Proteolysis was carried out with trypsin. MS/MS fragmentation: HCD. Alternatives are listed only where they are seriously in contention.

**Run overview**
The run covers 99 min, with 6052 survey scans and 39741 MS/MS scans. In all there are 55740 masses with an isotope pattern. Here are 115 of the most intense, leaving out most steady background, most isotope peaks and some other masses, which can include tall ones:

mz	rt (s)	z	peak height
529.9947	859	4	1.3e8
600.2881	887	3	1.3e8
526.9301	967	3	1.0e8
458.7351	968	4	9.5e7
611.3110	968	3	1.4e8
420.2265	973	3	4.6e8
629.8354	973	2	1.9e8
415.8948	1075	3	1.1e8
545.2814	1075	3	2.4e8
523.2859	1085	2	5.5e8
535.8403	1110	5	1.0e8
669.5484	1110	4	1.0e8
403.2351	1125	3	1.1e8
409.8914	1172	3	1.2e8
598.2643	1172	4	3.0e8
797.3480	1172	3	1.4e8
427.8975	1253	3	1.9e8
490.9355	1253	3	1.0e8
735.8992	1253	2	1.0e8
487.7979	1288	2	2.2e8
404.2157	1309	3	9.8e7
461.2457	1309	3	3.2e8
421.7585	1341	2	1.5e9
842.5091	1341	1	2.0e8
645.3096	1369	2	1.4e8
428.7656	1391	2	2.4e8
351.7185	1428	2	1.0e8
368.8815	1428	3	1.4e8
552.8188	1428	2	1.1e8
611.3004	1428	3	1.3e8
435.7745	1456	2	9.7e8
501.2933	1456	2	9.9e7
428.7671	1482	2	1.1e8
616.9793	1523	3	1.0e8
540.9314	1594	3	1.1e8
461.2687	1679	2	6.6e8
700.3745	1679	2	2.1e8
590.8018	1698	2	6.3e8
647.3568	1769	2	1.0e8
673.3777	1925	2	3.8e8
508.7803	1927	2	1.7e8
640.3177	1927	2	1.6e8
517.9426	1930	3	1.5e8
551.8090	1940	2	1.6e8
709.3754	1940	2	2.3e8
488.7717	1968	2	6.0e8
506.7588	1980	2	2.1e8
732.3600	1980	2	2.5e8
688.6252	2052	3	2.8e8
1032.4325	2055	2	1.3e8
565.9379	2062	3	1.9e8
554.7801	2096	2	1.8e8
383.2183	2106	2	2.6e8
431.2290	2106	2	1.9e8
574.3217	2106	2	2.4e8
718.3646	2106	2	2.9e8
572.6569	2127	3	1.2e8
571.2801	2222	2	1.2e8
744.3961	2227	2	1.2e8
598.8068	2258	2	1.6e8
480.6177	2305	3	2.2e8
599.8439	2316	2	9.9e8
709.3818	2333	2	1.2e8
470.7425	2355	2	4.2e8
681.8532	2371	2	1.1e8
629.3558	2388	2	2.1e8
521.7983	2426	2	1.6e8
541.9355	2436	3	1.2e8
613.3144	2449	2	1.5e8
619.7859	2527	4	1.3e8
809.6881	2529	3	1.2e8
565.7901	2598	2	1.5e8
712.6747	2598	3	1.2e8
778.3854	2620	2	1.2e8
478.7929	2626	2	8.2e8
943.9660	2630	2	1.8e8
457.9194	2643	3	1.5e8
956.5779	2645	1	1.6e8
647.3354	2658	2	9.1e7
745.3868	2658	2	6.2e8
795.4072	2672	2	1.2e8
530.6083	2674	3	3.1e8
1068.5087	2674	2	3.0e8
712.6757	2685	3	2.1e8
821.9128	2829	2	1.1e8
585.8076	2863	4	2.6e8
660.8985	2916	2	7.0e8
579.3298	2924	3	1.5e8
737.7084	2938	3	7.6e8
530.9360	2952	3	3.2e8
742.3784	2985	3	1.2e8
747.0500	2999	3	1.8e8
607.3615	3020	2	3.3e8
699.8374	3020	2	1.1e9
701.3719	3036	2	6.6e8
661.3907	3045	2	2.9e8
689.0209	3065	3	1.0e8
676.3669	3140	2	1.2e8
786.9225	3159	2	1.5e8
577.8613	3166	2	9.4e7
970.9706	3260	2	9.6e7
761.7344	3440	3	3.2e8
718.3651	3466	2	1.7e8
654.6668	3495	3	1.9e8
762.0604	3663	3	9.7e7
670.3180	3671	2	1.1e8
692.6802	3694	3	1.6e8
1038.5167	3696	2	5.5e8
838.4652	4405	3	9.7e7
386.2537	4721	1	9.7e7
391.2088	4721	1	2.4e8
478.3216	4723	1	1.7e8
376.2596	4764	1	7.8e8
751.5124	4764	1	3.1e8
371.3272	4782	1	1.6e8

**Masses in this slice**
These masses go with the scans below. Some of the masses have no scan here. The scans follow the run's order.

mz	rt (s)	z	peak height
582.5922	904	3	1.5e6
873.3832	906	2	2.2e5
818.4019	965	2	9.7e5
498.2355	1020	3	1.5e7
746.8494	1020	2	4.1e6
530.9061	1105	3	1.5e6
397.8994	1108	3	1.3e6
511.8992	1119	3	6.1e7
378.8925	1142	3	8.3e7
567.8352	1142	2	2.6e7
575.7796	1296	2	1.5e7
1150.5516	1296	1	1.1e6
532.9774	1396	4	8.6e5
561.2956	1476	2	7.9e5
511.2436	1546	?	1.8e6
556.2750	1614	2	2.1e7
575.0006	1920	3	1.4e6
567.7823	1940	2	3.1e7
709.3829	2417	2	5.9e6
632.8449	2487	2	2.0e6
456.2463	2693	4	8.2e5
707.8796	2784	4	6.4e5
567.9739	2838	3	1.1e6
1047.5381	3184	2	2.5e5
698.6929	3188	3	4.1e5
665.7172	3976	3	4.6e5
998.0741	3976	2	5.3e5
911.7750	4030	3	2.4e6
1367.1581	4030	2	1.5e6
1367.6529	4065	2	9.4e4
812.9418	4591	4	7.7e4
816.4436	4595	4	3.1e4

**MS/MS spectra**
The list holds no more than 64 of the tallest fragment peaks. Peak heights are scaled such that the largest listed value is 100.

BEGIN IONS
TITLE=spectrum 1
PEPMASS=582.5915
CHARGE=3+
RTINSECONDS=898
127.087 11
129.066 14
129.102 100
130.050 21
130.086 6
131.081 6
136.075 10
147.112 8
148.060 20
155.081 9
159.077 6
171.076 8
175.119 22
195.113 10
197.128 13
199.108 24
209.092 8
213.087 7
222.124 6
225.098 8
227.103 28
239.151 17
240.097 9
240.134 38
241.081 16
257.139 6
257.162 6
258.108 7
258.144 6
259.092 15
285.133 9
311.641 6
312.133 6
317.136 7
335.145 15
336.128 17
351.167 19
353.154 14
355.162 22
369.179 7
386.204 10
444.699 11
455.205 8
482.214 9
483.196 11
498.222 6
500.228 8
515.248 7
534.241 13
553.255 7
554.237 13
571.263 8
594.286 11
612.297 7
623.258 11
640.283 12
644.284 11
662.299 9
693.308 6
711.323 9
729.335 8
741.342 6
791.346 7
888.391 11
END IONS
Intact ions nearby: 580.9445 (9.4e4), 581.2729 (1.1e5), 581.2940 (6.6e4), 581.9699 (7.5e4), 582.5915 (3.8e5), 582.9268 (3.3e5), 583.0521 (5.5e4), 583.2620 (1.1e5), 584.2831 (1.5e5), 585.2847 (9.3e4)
Call: QSHFASAEPEQKEEE [secure]
Peak labels:
m/z 148.060: y1
m/z 534.241: y4
m/z 662.299: y5
m/z 791.346: y6
m/z 888.391: y7
m/z 444.699: y7^2+
m/z 353.154: b3
m/z 500.228: b4
m/z 571.263: b5
m/z 729.335: b7
m/z 130.050: y1-18
m/z 259.092: y2-18
m/z 644.284: y5-18
m/z 335.145: b3-18
m/z 336.128: b3-17
m/z 482.214: b4-18
m/z 483.196: b4-17
m/z 553.255: b5-18
m/z 554.237: b5-17
m/z 640.283: b6-18
m/z 711.323: b7-18
m/z 355.162: int. PEQ
m/z 386.204: int. EQK
m/z 515.248: int. EQKE
m/z 612.297: int. PEQKE
m/z 741.342: int. PEQKEE

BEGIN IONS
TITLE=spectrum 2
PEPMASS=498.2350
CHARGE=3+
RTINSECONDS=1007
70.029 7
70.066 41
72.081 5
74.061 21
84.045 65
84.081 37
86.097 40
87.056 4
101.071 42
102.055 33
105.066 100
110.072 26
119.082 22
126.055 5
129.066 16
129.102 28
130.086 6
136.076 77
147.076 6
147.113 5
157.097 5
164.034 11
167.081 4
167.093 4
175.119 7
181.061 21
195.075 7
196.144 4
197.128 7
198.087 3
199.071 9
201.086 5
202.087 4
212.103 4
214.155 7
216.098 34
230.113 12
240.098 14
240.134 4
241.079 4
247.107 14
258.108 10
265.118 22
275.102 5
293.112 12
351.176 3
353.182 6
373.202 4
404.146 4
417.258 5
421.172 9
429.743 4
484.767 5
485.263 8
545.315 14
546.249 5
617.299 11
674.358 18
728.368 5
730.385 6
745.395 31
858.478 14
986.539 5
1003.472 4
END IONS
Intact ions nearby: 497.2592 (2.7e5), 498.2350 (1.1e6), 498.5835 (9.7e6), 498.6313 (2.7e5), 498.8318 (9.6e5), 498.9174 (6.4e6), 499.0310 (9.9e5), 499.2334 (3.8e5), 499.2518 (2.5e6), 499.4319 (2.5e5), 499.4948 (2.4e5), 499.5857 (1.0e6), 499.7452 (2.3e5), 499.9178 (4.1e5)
Call: TQYPSAGSHNQFR [probable]
Peak labels:
m/z 175.119: y1
m/z 351.176: y5^2+
m/z 1003.472: y9
m/z 230.113: b2
m/z 212.103: b2-18
m/z 74.061: a1
m/z 70.066: imm(P)
m/z 84.045: imm(Q-17)
m/z 87.056: imm(N)
m/z 101.071: imm(Q)
m/z 110.072: imm(H)
m/z 136.076: imm(Y)

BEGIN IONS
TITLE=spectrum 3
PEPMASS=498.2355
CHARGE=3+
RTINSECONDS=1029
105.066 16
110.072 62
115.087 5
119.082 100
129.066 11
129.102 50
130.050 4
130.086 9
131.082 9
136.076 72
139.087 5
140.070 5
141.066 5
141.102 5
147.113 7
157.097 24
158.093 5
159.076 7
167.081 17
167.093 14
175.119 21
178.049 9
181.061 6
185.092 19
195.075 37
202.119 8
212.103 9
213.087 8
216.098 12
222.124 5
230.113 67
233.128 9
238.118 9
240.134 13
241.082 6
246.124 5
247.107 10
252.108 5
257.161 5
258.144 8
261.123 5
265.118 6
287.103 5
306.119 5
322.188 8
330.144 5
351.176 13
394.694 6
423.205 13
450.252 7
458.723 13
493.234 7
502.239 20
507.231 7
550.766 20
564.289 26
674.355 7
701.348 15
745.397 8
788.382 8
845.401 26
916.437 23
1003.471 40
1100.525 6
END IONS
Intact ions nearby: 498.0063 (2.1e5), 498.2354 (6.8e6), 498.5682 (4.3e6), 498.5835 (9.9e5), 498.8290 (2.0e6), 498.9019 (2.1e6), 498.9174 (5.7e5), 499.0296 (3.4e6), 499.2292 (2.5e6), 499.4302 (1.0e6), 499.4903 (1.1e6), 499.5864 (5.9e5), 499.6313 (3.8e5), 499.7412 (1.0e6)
The same precursor as scan 2 and at about the same time. Shared peaks include scan 2's b2, y1, y5^2+ and y9.
Call: TQYPSAGSHNQFR [secure]
Peak labels:
m/z 175.119: y1
m/z 322.188: y2
m/z 564.289: y4
m/z 701.348: y5
m/z 351.176: y5^2+
m/z 788.382: y6
m/z 394.694: y6^2+
m/z 845.401: y7
m/z 423.205: y7^2+
m/z 916.437: y8
m/z 458.723: y8^2+
m/z 1003.471: y9
m/z 502.239: y9^2+
m/z 1100.525: y10
m/z 550.766: y10^2+
m/z 230.113: b2
m/z 158.093: y1-17
m/z 493.234: y9-18^2+
m/z 212.103: b2-18
m/z 213.087: b2-17
m/z 202.119: a2
m/z 129.066: int. AG
m/z 131.082: int. SA-28
m/z 141.066: int. SA-18
m/z 157.097: int. PS-28
m/z 159.076: int. SA
m/z 167.081: int. PS-18
m/z 185.092: int. PS
m/z 216.098: int. SAG
m/z 233.128: int. YP-28
m/z 252.108: int. HN
m/z 261.123: int. YP
m/z 110.072: imm(H)
m/z 136.076: imm(Y)

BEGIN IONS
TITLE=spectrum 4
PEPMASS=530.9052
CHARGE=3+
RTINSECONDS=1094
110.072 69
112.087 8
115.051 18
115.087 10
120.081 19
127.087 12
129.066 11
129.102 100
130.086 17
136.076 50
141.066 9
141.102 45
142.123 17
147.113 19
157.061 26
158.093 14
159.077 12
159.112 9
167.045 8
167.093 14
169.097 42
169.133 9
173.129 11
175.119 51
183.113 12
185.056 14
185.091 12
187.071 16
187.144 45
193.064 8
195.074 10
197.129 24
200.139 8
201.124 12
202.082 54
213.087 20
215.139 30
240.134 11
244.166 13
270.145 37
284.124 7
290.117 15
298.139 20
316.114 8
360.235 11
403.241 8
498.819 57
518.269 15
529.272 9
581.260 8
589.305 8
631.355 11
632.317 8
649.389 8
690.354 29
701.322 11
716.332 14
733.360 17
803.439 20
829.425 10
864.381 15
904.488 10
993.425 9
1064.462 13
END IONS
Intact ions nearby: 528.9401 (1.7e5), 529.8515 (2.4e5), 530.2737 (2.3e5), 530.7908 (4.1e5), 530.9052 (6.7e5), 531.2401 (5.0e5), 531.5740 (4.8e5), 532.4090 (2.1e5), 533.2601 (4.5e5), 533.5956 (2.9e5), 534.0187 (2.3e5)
Call: SNLDPAEYGDH[+57.0215]TSK [favoured]
Peak labels:
m/z 147.113: y1
m/z 529.272: y4
m/z 701.322: y6
m/z 864.381: y7
m/z 993.425: y8
m/z 1064.462: y9
m/z 581.260: y10^2+
m/z 202.082: b2
m/z 129.102: y1-18
m/z 130.086: y1-17
m/z 185.056: b2-17
m/z 298.139: b3-17
m/z 284.124: int. DPA
m/z 110.072: imm(H)
m/z 136.076: imm(Y)

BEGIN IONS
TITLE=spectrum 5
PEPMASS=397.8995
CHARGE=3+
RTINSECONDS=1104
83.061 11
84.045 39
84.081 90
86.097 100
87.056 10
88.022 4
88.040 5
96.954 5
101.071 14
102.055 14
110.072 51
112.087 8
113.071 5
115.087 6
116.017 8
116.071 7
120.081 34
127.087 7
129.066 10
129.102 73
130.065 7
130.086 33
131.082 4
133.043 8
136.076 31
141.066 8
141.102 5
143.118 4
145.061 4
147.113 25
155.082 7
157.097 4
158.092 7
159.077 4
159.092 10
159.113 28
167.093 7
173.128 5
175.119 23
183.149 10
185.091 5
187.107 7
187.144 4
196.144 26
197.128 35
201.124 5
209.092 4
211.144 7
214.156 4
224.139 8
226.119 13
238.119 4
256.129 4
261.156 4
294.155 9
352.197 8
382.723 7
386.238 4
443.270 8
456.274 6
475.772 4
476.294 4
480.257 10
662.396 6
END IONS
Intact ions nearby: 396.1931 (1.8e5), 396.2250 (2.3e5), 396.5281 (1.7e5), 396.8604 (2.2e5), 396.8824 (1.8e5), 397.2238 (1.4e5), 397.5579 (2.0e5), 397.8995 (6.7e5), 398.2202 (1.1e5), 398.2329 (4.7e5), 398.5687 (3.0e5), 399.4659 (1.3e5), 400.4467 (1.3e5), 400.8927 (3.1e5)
Call: QLSVVH[+57.0215]PINK [outside chance]
Peak labels:
m/z 147.113: y1
m/z 261.156: y2
m/z 131.082: y2^2+
m/z 382.723: y6^2+
m/z 475.772: y8^2+
m/z 129.102: y1-18
m/z 130.086: y1-17
m/z 224.139: b2-18
m/z 352.197: b6-18^2+
m/z 101.071: a1
m/z 214.156: a2
m/z 480.257: int. SVVH[+57.0215]
m/z 84.045: imm(Q-17)
m/z 84.081: imm(K-17)
m/z 86.097: imm(L/I)
m/z 87.056: imm(N)
m/z 110.072: imm(H)

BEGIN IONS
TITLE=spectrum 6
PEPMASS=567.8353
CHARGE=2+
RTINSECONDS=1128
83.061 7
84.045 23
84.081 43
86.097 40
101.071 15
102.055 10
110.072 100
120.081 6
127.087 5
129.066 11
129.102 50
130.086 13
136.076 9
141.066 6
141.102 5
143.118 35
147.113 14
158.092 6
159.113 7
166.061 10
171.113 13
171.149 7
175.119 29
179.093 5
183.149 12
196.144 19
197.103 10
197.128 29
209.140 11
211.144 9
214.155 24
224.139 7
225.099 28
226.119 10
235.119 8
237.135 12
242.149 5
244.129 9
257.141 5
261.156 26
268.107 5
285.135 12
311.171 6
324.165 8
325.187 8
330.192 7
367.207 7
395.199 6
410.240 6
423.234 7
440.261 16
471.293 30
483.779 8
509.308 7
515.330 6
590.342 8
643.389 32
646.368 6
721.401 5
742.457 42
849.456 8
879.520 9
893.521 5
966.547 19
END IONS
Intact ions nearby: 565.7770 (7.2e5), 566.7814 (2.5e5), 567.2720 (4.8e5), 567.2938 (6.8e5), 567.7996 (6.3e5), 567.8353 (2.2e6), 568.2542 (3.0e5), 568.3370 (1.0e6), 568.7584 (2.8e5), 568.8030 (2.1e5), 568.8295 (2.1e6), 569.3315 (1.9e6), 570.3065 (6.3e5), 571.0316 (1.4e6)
Call: QLSVVHPINK [probable]
Peak labels:
m/z 147.113: y1
m/z 261.156: y2
m/z 471.293: y4
m/z 893.521: y8
m/z 242.149: b2
m/z 129.102: y1-18
m/z 130.086: y1-17
m/z 244.129: y2-17
m/z 224.139: b2-18
m/z 311.171: b3-18
m/z 410.240: b4-18
m/z 509.308: b5-18
m/z 646.368: b6-18
m/z 101.071: a1
m/z 214.155: a2
m/z 325.187: int. PIN
m/z 423.234: int. SVVH
m/z 84.045: imm(Q-17)
m/z 84.081: imm(K-17)
m/z 86.097: imm(L/I)
m/z 110.072: imm(H)

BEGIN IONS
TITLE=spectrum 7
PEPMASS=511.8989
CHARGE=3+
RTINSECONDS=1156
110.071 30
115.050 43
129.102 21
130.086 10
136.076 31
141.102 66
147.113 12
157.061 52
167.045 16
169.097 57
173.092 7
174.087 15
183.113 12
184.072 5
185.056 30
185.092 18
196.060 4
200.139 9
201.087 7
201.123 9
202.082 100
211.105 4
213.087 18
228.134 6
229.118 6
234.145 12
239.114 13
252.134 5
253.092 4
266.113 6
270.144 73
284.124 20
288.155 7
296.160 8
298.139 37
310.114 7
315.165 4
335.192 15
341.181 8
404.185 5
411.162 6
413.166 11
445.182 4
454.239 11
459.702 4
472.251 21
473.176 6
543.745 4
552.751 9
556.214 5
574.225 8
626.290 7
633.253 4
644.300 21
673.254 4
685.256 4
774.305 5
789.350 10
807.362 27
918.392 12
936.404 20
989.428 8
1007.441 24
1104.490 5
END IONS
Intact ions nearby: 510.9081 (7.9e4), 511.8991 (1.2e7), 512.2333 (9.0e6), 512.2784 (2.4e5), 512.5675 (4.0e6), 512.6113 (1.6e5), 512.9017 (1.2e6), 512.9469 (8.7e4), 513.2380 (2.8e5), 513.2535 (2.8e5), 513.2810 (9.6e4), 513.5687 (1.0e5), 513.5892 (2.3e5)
Call: SNLDPAEYGDHTSK [secure]
Peak labels:
m/z 147.113: y1
m/z 234.145: y2
m/z 335.192: y3
m/z 472.251: y4
m/z 644.300: y6
m/z 807.362: y7
m/z 404.185: y7^2+
m/z 936.404: y8
m/z 1007.441: y9
m/z 1104.490: y10
m/z 552.751: y10^2+
m/z 202.082: b2
m/z 315.165: b3
m/z 129.102: y1-18
m/z 130.086: y1-17
m/z 454.239: y4-18
m/z 626.290: y6-18
m/z 789.350: y7-18
m/z 918.392: y8-18
m/z 459.702: y8-18^2+
m/z 989.428: y9-18
m/z 543.745: y10-18^2+
m/z 184.072: b2-18
m/z 185.056: b2-17
m/z 298.139: b3-17
m/z 413.166: b4-17
m/z 174.087: a2
m/z 141.102: int. PA-28
m/z 169.097: int. PA
m/z 173.092: int. AE-28
m/z 185.092: int. DP-28
m/z 200.139: int. NL-28
m/z 201.087: int. AE
m/z 201.123: int. LD-28
m/z 213.087: int. DP
m/z 228.134: int. NL
m/z 229.118: int. LD
m/z 239.114: int. HT
m/z 253.092: int. DH
m/z 284.124: int. DPA
m/z 310.114: int. GDH
m/z 411.162: int. GDHT
m/z 473.176: int. YGDH
m/z 633.253: int. PAEYGD
m/z 110.071: imm(H)
m/z 136.076: imm(Y)

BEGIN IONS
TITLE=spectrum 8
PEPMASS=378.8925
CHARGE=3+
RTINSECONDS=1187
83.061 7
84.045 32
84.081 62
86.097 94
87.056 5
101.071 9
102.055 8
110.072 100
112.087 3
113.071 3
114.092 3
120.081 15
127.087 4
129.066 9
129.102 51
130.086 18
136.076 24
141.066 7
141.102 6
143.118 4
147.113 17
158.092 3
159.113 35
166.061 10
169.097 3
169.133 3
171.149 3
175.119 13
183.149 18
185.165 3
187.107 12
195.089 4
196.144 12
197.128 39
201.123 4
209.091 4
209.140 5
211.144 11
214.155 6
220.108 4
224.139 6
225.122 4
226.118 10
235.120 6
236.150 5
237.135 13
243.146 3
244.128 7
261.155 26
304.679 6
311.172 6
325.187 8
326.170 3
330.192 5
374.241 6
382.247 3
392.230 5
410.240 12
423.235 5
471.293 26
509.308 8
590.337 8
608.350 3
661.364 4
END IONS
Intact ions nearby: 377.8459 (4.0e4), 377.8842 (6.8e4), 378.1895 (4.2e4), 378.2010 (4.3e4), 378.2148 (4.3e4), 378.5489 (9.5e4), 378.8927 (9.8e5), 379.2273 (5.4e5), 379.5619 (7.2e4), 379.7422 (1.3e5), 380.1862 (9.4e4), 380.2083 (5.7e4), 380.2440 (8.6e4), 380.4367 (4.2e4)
Same neutral mass as scan 6, at another charge. The peaks in common include scan 6's y1, y2 and y4.
Call: QLSVVHPINK [secure]
Peak labels:
m/z 147.113: y1
m/z 261.155: y2
m/z 374.241: y3
m/z 471.293: y4
m/z 236.150: y4^2+
m/z 608.350: y5
m/z 304.679: y5^2+
m/z 129.102: y1-18
m/z 130.086: y1-17
m/z 243.146: y2-18
m/z 244.128: y2-17
m/z 224.139: b2-18
m/z 225.122: b2-17
m/z 311.172: b3-18
m/z 410.240: b4-18
m/z 509.308: b5-18
m/z 101.071: a1
m/z 214.155: a2
m/z 159.113: int. SV-28
m/z 169.097: int. SV-18
m/z 183.149: int. PI-28
m/z 187.107: int. SV
m/z 201.123: int. LS
m/z 209.140: int. VH-28
m/z 211.144: int. PI
m/z 235.120: int. HP
m/z 237.135: int. VH
m/z 325.187: int. PIN
m/z 423.235: int. SVVH
m/z 84.045: imm(Q-17)
m/z 84.081: imm(K-17)
m/z 86.097: imm(L/I)
m/z 87.056: imm(N)
m/z 110.072: imm(H)

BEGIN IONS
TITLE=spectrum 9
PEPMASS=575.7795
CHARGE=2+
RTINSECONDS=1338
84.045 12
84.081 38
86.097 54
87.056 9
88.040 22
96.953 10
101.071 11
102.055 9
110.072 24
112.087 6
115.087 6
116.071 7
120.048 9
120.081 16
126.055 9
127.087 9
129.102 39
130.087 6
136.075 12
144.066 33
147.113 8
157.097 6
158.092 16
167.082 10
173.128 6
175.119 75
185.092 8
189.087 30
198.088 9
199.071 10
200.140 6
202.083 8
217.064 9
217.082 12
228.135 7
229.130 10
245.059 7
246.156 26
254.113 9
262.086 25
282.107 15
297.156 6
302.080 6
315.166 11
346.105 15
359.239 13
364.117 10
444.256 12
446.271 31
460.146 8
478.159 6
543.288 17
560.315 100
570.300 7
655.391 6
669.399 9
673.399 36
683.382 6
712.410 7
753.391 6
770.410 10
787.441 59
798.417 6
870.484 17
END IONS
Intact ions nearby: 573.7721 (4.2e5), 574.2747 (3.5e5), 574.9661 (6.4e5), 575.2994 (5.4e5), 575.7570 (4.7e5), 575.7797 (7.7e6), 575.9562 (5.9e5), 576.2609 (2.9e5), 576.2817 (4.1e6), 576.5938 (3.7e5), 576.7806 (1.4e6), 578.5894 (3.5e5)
Call: DTM[+15.9949]NINSLAR [secure]
Peak labels:
m/z 175.119: y1
m/z 246.156: y2
m/z 359.239: y3
m/z 446.271: y4
m/z 560.315: y5
m/z 673.399: y6
m/z 787.441: y7
m/z 217.082: b2
m/z 364.117: b3
m/z 478.159: b4
m/z 158.092: y1-17
m/z 229.130: y2-17
m/z 543.288: y5-17
m/z 655.391: y6-18
m/z 770.410: y7-17
m/z 870.484: y8-64
m/z 199.071: b2-18
m/z 346.105: b3-18
m/z 460.146: b4-18
m/z 88.040: a1
m/z 189.087: a2
m/z 200.140: int. NI-28
m/z 202.083: int. NS
m/z 228.135: int. NI
m/z 262.086: int. M[+15.9949]N
m/z 297.156: int. INS-18
m/z 315.166: int. INS
m/z 86.097: imm(L/I)
m/z 87.056: imm(N)
m/z 112.087: imm(R-17)

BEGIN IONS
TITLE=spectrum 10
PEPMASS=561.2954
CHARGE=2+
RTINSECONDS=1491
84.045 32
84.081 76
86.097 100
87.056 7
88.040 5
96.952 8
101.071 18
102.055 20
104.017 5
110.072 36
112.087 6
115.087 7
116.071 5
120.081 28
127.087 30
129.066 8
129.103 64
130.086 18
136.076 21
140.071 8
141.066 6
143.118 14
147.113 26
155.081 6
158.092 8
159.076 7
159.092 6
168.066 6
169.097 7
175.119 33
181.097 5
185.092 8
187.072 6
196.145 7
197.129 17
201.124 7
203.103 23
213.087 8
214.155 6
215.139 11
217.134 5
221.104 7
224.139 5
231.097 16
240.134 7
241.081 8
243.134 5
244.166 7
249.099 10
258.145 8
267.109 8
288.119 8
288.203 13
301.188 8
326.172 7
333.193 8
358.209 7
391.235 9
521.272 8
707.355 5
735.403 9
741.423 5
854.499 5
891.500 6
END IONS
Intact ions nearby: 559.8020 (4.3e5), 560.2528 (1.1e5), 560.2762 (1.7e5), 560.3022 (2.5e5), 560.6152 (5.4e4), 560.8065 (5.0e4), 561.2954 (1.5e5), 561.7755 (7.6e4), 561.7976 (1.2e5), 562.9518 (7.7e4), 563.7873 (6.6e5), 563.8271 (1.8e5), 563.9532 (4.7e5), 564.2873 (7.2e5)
Call: TEGVTIYGGPK [favoured] or TEGVTLYGGPK [outside chance]
Leucine and isoleucine cannot be told apart here.
Peak labels under the best match:
m/z 147.113: y1
m/z 244.166: y2
m/z 301.188: y3
m/z 358.209: y4
m/z 521.272: y5
m/z 735.403: y7
m/z 891.500: y9
m/z 231.097: b2
m/z 288.119: b3
m/z 129.103: y1-18
m/z 130.086: y1-17
m/z 213.087: b2-18
m/z 203.103: a2
m/z 240.134: int. GVT-18
m/z 258.145: int. GVT
m/z 84.045: imm(E-18)
m/z 84.081: imm(K-17)
m/z 86.097: imm(L/I)
m/z 102.055: imm(E)
m/z 136.076: imm(Y)

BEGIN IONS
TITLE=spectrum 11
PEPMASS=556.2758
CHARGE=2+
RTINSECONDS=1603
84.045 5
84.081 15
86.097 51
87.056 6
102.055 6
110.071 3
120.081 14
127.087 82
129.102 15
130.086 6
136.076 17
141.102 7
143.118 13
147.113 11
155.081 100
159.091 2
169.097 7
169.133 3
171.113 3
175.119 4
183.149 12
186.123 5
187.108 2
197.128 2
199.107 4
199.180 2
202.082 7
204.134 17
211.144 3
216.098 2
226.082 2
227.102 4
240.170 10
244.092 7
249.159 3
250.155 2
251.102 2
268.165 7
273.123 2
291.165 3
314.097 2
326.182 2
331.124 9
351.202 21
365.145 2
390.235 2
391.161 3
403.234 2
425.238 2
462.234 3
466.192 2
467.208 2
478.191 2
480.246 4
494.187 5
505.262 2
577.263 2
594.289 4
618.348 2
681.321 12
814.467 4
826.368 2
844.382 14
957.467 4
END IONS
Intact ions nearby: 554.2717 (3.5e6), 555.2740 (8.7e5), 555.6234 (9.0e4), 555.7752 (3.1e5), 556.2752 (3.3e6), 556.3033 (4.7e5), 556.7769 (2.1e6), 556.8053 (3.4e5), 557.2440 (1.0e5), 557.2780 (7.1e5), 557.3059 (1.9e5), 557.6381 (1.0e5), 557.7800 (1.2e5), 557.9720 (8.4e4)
Call: GPIYSNEFGK [secure]
Peak labels:
m/z 147.113: y1
m/z 204.134: y2
m/z 351.202: y3
m/z 480.246: y4
m/z 594.289: y5
m/z 681.321: y6
m/z 844.382: y7
m/z 957.467: y8
m/z 155.081: b2
m/z 268.165: b3
m/z 129.102: y1-18
m/z 130.086: y1-17
m/z 186.123: y2-18
m/z 187.108: y2-17
m/z 462.234: y4-18
m/z 577.263: y5-17
m/z 826.368: y7-18
m/z 250.155: b3-18
m/z 127.087: a2
m/z 240.170: a3
m/z 183.149: int. PI-28
m/z 202.082: int. SN
m/z 211.144: int. PI
m/z 216.098: int. NE-28
m/z 226.082: int. NE-18
m/z 244.092: int. NE
m/z 251.102: int. YS
m/z 331.124: int. SNE
m/z 365.145: int. YSN
m/z 391.161: int. NEF
m/z 478.191: int. SNEF
m/z 494.187: int. YSNE
m/z 84.045: imm(E-18)
m/z 84.081: imm(K-17)
m/z 86.097: imm(L/I)
m/z 87.056: imm(N)
m/z 102.055: imm(E)
m/z 120.081: imm(F)
m/z 136.076: imm(Y)

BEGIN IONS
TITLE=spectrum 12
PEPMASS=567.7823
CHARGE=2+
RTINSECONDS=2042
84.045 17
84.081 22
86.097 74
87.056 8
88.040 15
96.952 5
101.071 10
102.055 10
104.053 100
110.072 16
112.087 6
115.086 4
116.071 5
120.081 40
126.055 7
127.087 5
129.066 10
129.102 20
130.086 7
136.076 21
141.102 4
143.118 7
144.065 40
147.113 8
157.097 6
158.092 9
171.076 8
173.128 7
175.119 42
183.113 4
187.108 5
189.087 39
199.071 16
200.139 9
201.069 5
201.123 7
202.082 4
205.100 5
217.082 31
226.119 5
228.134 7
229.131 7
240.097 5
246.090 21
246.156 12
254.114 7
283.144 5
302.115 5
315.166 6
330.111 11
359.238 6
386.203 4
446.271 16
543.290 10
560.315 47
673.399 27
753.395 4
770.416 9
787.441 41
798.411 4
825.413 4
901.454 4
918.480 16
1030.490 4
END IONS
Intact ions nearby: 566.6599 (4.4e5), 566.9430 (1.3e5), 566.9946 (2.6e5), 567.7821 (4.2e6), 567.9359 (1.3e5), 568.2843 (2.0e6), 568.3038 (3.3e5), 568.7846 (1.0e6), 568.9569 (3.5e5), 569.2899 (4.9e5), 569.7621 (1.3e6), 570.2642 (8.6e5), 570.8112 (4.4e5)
Compared with scan 9, the neutral mass is about 15.99 Da lighter. Shared peaks include that scan's b2, y1, y2, y3, y4, y5, y6 and y7.
Call: DTMNINSLAR [secure]
Peak labels:
m/z 175.119: y1
m/z 246.156: y2
m/z 359.238: y3
m/z 446.271: y4
m/z 560.315: y5
m/z 673.399: y6
m/z 787.441: y7
m/z 918.480: y8
m/z 217.082: b2
m/z 158.092: y1-17
m/z 229.131: y2-17
m/z 543.290: y5-17
m/z 770.416: y7-17
m/z 901.454: y8-17
m/z 199.071: b2-18
m/z 330.111: b3-18
m/z 88.040: a1
m/z 189.087: a2
m/z 173.128: int. SL-28
m/z 183.113: int. SL-18
m/z 200.139: int. NI-28
m/z 201.123: int. SL
m/z 202.082: int. NS
m/z 228.134: int. NI
m/z 246.090: int. MN
m/z 315.166: int. INS
m/z 386.203: int. NSLA
m/z 86.097: imm(L/I)
m/z 87.056: imm(N)
m/z 104.053: imm(M)
m/z 112.087: imm(R-17)

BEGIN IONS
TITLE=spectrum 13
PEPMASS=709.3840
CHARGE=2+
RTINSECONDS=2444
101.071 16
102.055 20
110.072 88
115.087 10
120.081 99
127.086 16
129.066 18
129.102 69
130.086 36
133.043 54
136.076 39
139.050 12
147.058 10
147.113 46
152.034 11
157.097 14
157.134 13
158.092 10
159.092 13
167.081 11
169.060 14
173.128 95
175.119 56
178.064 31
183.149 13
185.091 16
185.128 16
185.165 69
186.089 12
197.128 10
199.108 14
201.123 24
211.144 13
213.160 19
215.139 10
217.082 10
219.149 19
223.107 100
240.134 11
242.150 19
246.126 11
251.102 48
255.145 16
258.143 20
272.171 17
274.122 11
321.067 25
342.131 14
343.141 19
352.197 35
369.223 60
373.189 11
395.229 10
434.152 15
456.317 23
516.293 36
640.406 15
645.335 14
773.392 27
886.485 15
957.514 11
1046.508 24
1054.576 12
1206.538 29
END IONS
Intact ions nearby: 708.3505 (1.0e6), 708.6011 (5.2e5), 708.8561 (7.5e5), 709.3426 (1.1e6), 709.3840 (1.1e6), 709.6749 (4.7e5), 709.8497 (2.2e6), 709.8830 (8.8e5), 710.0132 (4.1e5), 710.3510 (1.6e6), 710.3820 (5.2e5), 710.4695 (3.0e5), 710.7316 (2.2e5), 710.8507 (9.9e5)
Call: SYLPSETPSPLVK [secure]
Peak labels:
m/z 147.113: y1
m/z 456.317: y4
m/z 640.406: y6
m/z 1054.576: y10
m/z 251.102: b2
m/z 129.102: y1-18
m/z 130.086: y1-17
m/z 223.107: a2
m/z 102.055: imm(E)
m/z 136.076: imm(Y)

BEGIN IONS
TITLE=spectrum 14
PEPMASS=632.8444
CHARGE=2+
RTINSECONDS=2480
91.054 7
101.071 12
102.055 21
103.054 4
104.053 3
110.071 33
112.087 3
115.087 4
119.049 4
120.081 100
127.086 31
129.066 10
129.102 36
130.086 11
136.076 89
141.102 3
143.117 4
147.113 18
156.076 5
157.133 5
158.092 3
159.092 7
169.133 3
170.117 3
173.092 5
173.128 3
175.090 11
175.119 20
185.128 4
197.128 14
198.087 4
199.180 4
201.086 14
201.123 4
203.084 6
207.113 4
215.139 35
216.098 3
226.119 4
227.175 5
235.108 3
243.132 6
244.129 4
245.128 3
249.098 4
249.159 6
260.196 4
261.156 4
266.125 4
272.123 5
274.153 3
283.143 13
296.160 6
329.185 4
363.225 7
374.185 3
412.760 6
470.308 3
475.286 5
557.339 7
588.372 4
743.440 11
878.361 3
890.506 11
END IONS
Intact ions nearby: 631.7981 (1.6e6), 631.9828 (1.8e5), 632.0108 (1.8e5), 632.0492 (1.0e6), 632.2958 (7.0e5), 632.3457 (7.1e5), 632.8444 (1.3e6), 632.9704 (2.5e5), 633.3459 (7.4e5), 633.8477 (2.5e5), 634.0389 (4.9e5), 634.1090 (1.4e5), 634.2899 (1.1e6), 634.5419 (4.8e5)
Call: EIAEAYLGSAIK [probable]
Peak labels:
m/z 147.113: y1
m/z 260.196: y2
m/z 475.286: y5
m/z 588.372: y6
m/z 243.132: b2
m/z 129.102: y1-18
m/z 130.086: y1-17
m/z 296.160: b3-18
m/z 102.055: a1
m/z 215.139: a2
m/z 198.087: int. GSA-18
m/z 216.098: int. GSA
m/z 272.123: int. AEA
m/z 136.076: imm(Y)

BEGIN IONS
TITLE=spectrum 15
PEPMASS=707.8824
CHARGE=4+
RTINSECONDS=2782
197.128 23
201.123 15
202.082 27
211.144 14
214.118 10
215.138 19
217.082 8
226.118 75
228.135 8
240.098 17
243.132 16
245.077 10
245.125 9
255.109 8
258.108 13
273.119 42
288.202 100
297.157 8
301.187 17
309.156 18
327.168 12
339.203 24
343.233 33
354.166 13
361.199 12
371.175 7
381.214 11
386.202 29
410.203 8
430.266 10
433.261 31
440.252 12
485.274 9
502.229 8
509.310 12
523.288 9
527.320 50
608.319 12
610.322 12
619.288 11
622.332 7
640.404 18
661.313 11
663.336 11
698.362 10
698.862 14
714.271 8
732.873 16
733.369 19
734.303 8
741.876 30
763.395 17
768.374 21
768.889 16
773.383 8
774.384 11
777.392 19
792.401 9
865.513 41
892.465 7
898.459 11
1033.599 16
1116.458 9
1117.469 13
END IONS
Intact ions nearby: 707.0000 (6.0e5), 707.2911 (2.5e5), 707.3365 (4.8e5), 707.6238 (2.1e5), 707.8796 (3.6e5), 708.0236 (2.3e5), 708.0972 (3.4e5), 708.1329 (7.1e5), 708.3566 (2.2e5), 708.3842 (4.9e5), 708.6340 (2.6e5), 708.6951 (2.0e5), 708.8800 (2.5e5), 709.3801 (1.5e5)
Call: NSALVHGGRPTSFASALEPAPQIPSPVK [secure]
Peak labels:
m/z 343.233: y3
m/z 430.266: y4
m/z 527.320: y5
m/z 640.404: y6
m/z 865.513: y8
m/z 433.261: y8^2+
m/z 1033.599: y10
m/z 202.082: b2
m/z 273.119: b3
m/z 386.202: b4
m/z 485.274: b5
m/z 622.332: b6
m/z 892.465: b9
m/z 698.362: b14^2+
m/z 741.876: b15^2+
m/z 777.392: b16^2+
m/z 898.459: b18^2+
m/z 509.310: y5-18
m/z 255.109: b3-18
m/z 732.873: b15-18^2+
m/z 733.369: b15-17^2+
m/z 768.889: b16-17^2+
m/z 245.125: a3
m/z 197.128: int. PV
m/z 211.144: int. IP
m/z 215.138: int. LE-28
m/z 226.118: int. PQ
m/z 243.132: int. LE
m/z 297.157: int. APQ
m/z 339.203: int. PQI
m/z 381.214: int. PSPV
m/z 523.288: int. PQIPS
m/z 698.862: b14^2+ isotope

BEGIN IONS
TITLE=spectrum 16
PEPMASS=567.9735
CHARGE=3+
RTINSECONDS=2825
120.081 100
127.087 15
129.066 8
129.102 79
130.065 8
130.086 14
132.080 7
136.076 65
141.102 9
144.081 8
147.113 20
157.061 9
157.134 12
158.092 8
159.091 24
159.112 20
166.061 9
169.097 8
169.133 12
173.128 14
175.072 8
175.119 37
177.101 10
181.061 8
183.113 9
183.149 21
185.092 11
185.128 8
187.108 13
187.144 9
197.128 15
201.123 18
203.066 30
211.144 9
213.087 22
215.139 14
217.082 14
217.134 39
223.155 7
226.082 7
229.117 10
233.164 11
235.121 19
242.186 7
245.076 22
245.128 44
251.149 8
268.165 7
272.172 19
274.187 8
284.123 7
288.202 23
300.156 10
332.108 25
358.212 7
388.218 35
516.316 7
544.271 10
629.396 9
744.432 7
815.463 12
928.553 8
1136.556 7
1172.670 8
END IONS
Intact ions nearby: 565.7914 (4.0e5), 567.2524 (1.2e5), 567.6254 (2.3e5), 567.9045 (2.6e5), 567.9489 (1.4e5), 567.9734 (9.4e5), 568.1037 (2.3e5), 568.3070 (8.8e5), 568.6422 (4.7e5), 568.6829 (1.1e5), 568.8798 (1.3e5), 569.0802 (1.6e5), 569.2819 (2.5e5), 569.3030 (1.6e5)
Call: VSDEVPFIADLKPSGK [secure]
Peak labels:
m/z 147.113: y1
m/z 388.218: y4
m/z 516.316: y5
m/z 629.396: y6
m/z 744.432: y7
m/z 815.463: y8
m/z 928.553: y9
m/z 1172.670: y11
m/z 187.108: b2
m/z 129.102: y1-18
m/z 130.086: y1-17
m/z 169.097: b2-18
m/z 284.123: b3-18
m/z 159.112: a2
m/z 300.156: int. IAD
m/z 332.108: int. SDE
m/z 358.212: int. PFI
m/z 120.081: imm(F)

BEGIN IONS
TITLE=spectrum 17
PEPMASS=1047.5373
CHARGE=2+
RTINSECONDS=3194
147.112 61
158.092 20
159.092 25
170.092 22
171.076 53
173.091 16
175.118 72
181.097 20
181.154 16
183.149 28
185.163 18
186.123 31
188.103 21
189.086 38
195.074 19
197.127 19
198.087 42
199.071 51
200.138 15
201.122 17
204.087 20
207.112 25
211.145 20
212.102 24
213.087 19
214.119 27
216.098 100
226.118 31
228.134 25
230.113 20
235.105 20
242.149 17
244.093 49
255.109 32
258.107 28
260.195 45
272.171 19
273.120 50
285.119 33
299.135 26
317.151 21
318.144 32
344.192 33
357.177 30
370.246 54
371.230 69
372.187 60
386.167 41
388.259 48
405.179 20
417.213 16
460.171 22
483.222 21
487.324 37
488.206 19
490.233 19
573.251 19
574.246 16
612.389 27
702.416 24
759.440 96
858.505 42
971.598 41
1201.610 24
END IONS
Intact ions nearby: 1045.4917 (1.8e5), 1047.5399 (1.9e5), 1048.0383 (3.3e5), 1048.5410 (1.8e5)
Call: TSQSFSENELLVGTNVQLK [secure]
Peak labels:
m/z 147.112: y1
m/z 260.195: y2
m/z 388.259: y3
m/z 487.324: y4
m/z 702.416: y6
m/z 759.440: y7
m/z 858.505: y8
m/z 971.598: y9
m/z 189.086: b2
m/z 317.151: b3
m/z 370.246: y3-18
m/z 371.230: y3-17
m/z 171.076: b2-18
m/z 299.135: b3-18
m/z 386.167: b4-18
m/z 255.109: int. GTN-18
m/z 273.120: int. GTN
m/z 357.177: int. NEL
m/z 372.187: int. VGTN
m/z 460.171: int. SENE

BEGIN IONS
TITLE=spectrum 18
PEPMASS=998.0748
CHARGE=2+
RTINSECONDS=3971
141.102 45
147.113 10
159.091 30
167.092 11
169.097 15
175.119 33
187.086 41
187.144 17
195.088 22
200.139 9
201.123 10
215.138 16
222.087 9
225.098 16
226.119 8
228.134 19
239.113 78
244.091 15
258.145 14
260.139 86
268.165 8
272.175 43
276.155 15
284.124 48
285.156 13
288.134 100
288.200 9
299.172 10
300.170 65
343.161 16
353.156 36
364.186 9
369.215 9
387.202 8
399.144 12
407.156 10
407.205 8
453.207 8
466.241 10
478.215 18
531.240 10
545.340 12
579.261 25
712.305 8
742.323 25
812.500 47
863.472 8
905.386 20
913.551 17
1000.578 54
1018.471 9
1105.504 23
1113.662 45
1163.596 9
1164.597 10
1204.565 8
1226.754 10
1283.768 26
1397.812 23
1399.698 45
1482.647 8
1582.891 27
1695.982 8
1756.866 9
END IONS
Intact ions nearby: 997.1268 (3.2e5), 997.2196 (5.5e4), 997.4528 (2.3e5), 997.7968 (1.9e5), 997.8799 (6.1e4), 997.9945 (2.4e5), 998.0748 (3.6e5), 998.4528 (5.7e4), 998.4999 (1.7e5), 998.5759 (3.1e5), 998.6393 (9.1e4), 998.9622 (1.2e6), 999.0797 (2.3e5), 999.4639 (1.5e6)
Call: IWIGQNGLLSTPAVSAVIR [secure]
Peak labels:
m/z 175.119: y1
m/z 288.200: y2
m/z 545.340: y5
m/z 812.500: y8
m/z 913.551: y9
m/z 1000.578: y10
m/z 1113.662: y11
m/z 1226.754: y12
m/z 1283.768: y13
m/z 1397.812: y14
m/z 1582.891: y16
m/z 1695.982: y17
m/z 300.170: b2
m/z 272.175: a2
m/z 258.145: int. AVS
m/z 268.165: int. PAV
m/z 285.156: int. NGL
m/z 299.172: int. IGQ
m/z 369.215: int. TPAV
m/z 159.091: imm(W)
Probably co-isolated: TWVQDYVSLYYTSDEK (2+), giving y1 147.113, y2 276.155, b2 288.134, b3 387.202, y4 478.215, y5 579.261, y6 742.323, y7 905.386, y8 1018.471, y9 1105.504, y10 1204.565

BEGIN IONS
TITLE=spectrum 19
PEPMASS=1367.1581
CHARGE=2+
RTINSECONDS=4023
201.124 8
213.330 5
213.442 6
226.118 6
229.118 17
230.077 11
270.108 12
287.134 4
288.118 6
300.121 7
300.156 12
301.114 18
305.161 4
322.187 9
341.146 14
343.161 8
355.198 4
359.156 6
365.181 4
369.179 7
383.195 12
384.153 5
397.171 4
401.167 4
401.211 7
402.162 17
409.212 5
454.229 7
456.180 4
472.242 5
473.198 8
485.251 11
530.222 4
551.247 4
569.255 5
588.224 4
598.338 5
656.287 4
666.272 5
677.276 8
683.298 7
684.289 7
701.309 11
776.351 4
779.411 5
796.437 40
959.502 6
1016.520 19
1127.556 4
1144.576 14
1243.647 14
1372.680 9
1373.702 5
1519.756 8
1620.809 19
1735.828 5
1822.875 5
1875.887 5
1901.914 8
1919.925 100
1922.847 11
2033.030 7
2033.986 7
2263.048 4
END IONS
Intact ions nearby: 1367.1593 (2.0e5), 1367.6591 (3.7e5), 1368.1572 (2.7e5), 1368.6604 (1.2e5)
Call: LDATANDIPSDTFEVQGYPTLYFR [secure]
Peak labels:
m/z 322.187: y2
m/z 485.251: y3
m/z 598.338: y4
m/z 796.437: y6
m/z 959.502: y7
m/z 1016.520: y8
m/z 1144.576: y9
m/z 1243.647: y10
m/z 1372.680: y11
m/z 1519.756: y12
m/z 1620.809: y13
m/z 1735.828: y14
m/z 1822.875: y15
m/z 1919.925: y16
m/z 2033.030: y17
m/z 229.118: b2
m/z 300.156: b3
m/z 472.242: b5
m/z 701.309: b7
m/z 305.161: y2-17
m/z 779.411: y6-17
m/z 1127.556: y9-17
m/z 1901.914: y16-18
m/z 383.195: b4-18
m/z 454.229: b5-18
m/z 569.255: b6-17
m/z 683.298: b7-18
m/z 684.289: b7-17
m/z 201.124: a2
m/z 230.077: int. ND
m/z 270.108: int. DAT-18
m/z 287.134: int. TAN
m/z 288.118: int. DAT
m/z 300.121: int. PSD
m/z 301.114: int. AND
m/z 343.161: int. NDI
m/z 359.156: int. DATA
m/z 401.167: int. PSDT
m/z 402.162: int. TAND
m/z 677.276: int. PSDTFE

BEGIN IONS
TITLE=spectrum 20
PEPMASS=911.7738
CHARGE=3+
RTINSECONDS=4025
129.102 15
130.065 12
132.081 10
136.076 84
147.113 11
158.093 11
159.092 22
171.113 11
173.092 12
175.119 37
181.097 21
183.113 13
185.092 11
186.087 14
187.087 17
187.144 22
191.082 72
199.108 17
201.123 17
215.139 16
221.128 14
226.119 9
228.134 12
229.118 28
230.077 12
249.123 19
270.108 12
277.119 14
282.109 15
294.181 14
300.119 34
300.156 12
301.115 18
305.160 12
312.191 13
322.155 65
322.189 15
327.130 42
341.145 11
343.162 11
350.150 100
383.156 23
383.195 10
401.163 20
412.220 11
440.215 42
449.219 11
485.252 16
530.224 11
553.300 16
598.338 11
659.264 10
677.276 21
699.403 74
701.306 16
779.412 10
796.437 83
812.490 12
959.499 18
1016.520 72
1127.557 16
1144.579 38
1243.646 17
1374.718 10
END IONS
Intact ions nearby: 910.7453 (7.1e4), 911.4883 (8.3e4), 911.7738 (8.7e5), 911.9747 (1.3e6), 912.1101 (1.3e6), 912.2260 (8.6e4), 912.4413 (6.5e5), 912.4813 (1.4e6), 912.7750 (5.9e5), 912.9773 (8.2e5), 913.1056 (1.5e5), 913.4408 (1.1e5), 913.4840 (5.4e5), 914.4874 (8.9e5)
The same neutral mass as scan 19, at another charge and at about the same time. Recurring here: scan 19's y2, y3, y4, y6, y7, y8, y9 and y10.
Call: LDATANDIPSDTFEVQGYPTLYFR [secure]
Peak labels:
m/z 175.119: y1
m/z 322.189: y2
m/z 485.252: y3
m/z 598.338: y4
m/z 796.437: y6
m/z 959.499: y7
m/z 1016.520: y8
m/z 1144.579: y9
m/z 1243.646: y10
m/z 229.118: b2
m/z 300.156: b3
m/z 701.306: b7
m/z 158.093: y1-17
m/z 305.160: y2-17
m/z 779.412: y6-17
m/z 1127.557: y9-17
m/z 383.195: b4-18
m/z 201.123: a2
m/z 282.109: int. PSD-18
m/z 294.181: int. PTL-18
m/z 300.119: int. PSD
m/z 301.115: int. AND
m/z 312.191: int. PTL
m/z 343.162: int. NDI
m/z 440.215: int. NDIP
m/z 677.276: int. PSDTFE
m/z 136.076: imm(Y)
Probably co-isolated: YWVFTDQALPNDLIK (2+), giving y1 147.113, b2 350.150, b3 449.219, y6 699.403, y7 812.490, y12 1374.718

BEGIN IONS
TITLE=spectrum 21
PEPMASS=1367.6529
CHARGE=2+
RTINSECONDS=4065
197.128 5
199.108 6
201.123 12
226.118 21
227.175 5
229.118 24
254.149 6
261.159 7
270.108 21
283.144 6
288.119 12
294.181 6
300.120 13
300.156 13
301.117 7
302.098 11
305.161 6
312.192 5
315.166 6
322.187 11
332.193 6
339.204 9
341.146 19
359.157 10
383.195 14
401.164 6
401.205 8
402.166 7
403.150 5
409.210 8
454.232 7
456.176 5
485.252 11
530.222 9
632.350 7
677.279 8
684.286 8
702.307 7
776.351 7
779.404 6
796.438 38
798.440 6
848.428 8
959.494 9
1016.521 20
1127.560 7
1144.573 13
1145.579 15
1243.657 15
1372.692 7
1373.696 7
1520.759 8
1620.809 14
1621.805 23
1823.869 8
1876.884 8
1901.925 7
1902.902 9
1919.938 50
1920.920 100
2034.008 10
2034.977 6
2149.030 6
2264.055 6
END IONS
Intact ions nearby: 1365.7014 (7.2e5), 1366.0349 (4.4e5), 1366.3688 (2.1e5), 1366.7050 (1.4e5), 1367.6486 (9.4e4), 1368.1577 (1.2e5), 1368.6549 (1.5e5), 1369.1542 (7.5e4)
Call: LDATAN[+0.9840]DIPSDTFEVQGYPTLYFR [outside chance] or LDATANDIPSDTFEVQGYPTLYFR as its M+1 isotope [outside chance] or LDATANDIPSDTFEVQ[+0.9840]GYPTLYFR [outside chance]
Peak labels under the best match:
m/z 322.187: y2
m/z 485.252: y3
m/z 796.438: y6
m/z 959.494: y7
m/z 1016.521: y8
m/z 1144.573: y9
m/z 1243.657: y10
m/z 1372.692: y11
m/z 1620.809: y13
m/z 1919.938: y16
m/z 229.118: b2
m/z 300.156: b3
m/z 401.205: b4
m/z 702.307: b7
m/z 305.161: y2-17
m/z 779.404: y6-17
m/z 1127.560: y9-17
m/z 1901.925: y16-18
m/z 1902.902: y16-17
m/z 383.195: b4-18
m/z 454.232: b5-18
m/z 684.286: b7-18
m/z 201.123: a2
m/z 199.108: int. PT
m/z 270.108: int. DAT-18
m/z 288.119: int. DAT
m/z 294.181: int. PTL-18
m/z 300.120: int. PSD
m/z 302.098: int. AN[+0.9840]D
m/z 312.192: int. PTL
m/z 359.157: int. DATA
m/z 403.150: int. TAN[+0.9840]D
m/z 677.279: int. PSDTFE
m/z 1145.579: y9 isotope
m/z 1373.696: y11 isotope
m/z 1621.805: y13 isotope

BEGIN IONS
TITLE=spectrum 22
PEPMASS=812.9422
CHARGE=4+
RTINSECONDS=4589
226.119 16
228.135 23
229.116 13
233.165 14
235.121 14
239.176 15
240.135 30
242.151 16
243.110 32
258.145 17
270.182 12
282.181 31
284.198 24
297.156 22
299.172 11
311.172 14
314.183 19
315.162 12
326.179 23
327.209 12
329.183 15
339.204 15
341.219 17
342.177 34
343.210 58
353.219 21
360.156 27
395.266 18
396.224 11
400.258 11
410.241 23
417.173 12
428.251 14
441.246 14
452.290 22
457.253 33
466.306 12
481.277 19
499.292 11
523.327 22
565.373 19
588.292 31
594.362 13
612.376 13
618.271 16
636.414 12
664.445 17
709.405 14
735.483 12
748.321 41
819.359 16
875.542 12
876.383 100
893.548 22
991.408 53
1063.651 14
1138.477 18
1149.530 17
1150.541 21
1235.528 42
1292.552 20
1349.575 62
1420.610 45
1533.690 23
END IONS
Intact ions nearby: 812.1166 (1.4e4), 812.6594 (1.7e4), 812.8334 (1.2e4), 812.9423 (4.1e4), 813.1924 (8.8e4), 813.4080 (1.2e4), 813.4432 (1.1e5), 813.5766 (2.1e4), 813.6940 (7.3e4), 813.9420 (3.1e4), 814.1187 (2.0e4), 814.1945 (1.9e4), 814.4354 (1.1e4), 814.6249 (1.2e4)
Call: GIIGSIAPLAIGLVVGANVLAGGPFDGAC[+57.0215]MNPAR [probable]
Peak labels:
m/z 343.210: y3
m/z 457.253: y4
m/z 588.292: y5
m/z 748.321: y6
m/z 819.359: y7
m/z 876.383: y8
m/z 991.408: y9
m/z 1138.477: y10
m/z 1235.528: y11
m/z 618.271: y11^2+
m/z 1292.552: y12
m/z 1349.575: y13
m/z 1420.610: y14
m/z 1533.690: y15
m/z 284.198: b3
m/z 341.219: b4
m/z 428.251: b5
m/z 612.376: b7
m/z 893.548: b10
m/z 1063.651: b12
m/z 326.179: y3-17
m/z 410.241: b5-18
m/z 523.327: b6-18
m/z 594.362: b7-18
m/z 875.542: b10-18
m/z 400.258: a5
m/z 228.135: int. VGA
m/z 240.135: int. IGS-18
m/z 242.151: int. AIG
m/z 243.110: int. GAN
m/z 258.145: int. IGS
m/z 270.182: int. GLV
m/z 282.181: int. IAP
m/z 299.172: int. LAGG
m/z 329.183: int. GSIA
m/z 342.177: int. VGAN
m/z 353.219: int. APLA
m/z 360.156: int. PFD
m/z 395.266: int. IAPL
m/z 452.290: int. PLAIG
m/z 565.373: int. PLAIGL

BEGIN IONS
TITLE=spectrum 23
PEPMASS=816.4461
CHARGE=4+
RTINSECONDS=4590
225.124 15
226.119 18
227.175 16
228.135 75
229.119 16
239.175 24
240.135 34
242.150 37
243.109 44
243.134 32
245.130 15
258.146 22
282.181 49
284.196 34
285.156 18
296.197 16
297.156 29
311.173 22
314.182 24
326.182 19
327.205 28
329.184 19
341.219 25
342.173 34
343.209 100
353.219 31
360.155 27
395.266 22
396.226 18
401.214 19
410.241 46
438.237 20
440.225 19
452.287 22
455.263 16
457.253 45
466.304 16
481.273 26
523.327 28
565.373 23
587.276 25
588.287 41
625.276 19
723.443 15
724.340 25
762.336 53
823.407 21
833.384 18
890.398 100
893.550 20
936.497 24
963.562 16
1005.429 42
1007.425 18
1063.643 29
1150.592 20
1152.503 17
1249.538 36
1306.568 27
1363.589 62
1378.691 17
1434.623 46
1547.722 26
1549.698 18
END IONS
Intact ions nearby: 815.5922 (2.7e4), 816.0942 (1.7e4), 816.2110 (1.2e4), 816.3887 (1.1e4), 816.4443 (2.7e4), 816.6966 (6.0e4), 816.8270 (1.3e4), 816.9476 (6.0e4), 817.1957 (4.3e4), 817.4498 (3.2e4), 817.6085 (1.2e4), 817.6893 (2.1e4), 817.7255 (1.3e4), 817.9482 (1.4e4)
Relative to scan 22, this peptide measures about 14.02 Da heavier. Shared peaks include scan 22's b3, b4, b10, b12, y3, y4 and y5. Shifted by that mass: that scan's y6 to 762.336, y7 to 833.384, y8 to 890.398, y9 to 1005.429, y10 to 1152.503.
Call: GIIGSIAPLAIGLVVGANVLAGGPFDGAC[+71.0371]MNPAR [probable]
Peak labels:
m/z 343.209: y3
m/z 457.253: y4
m/z 588.287: y5
m/z 762.336: y6
m/z 833.384: y7
m/z 890.398: y8
m/z 1005.429: y9
m/z 1152.503: y10
m/z 1249.538: y11
m/z 625.276: y11^2+
m/z 1306.568: y12
m/z 1363.589: y13
m/z 1434.623: y14
m/z 1547.722: y15
m/z 284.196: b3
m/z 341.219: b4
m/z 893.550: b10
m/z 1063.643: b12
m/z 326.182: y3-17
m/z 440.225: y4-17
m/z 410.241: b5-18
m/z 523.327: b6-18
m/z 227.175: int. II
m/z 228.135: int. VGA
m/z 240.135: int. IGS-18
m/z 242.150: int. AIG
m/z 243.109: int. GAN
m/z 245.130: int. PF
m/z 258.146: int. IGS
m/z 282.181: int. IAP
m/z 285.156: int. ANV
m/z 327.205: int. NVL
m/z 329.184: int. GSIA
m/z 353.219: int. APLA
m/z 360.155: int. PFD
m/z 395.266: int. IAPL
m/z 452.287: int. PLAIG
m/z 565.373: int. PLAIGL

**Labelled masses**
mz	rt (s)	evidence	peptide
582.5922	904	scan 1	QSHFASAEPEQKEEE
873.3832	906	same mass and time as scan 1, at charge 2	QSHFASAEPEQKEEE
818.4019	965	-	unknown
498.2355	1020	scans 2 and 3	TQYPSAGSHNQFR
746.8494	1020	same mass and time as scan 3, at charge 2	TQYPSAGSHNQFR
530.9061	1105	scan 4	SNLDPAEYGDH[+57.0215]TSK (uncertain)
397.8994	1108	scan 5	QLSVVH[+57.0215]PINK (only a guess)
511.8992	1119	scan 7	SNLDPAEYGDHTSK
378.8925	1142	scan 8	QLSVVHPINK
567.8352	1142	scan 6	QLSVVHPINK
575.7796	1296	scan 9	DTM[+15.9949]NINSLAR
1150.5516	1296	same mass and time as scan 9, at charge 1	DTM[+15.9949]NINSLAR
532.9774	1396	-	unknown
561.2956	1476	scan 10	TEGVTIYGGPK (I or L uncertain)
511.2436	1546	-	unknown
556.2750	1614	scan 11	GPIYSNEFGK
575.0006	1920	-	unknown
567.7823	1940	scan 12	DTMNINSLAR
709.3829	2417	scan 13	SYLPSETPSPLVK
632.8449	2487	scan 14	EIAEAYLGSAIK
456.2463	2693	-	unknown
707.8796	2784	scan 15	NSALVHGGRPTSFASALEPAPQIPSPVK
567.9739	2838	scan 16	VSDEVPFIADLKPSGK
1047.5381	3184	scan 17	TSQSFSENELLVGTNVQLK
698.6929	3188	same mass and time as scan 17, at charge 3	TSQSFSENELLVGTNVQLK
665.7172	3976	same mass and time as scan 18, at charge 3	IWIGQNGLLSTPAVSAVIR
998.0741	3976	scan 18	IWIGQNGLLSTPAVSAVIR
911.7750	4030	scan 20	LDATANDIPSDTFEVQGYPTLYFR
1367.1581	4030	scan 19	LDATANDIPSDTFEVQGYPTLYFR
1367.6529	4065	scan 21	LDATAN[+0.9840]DIPSDTFEVQGYPTLYFR (only a guess)
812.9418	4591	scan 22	GIIGSIAPLAIGLVVGANVLAGGPFDGAC[+57.0215]MNPAR
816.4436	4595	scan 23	GIIGSIAPLAIGLVVGANVLAGGPFDGAC[+71.0371]MNPAR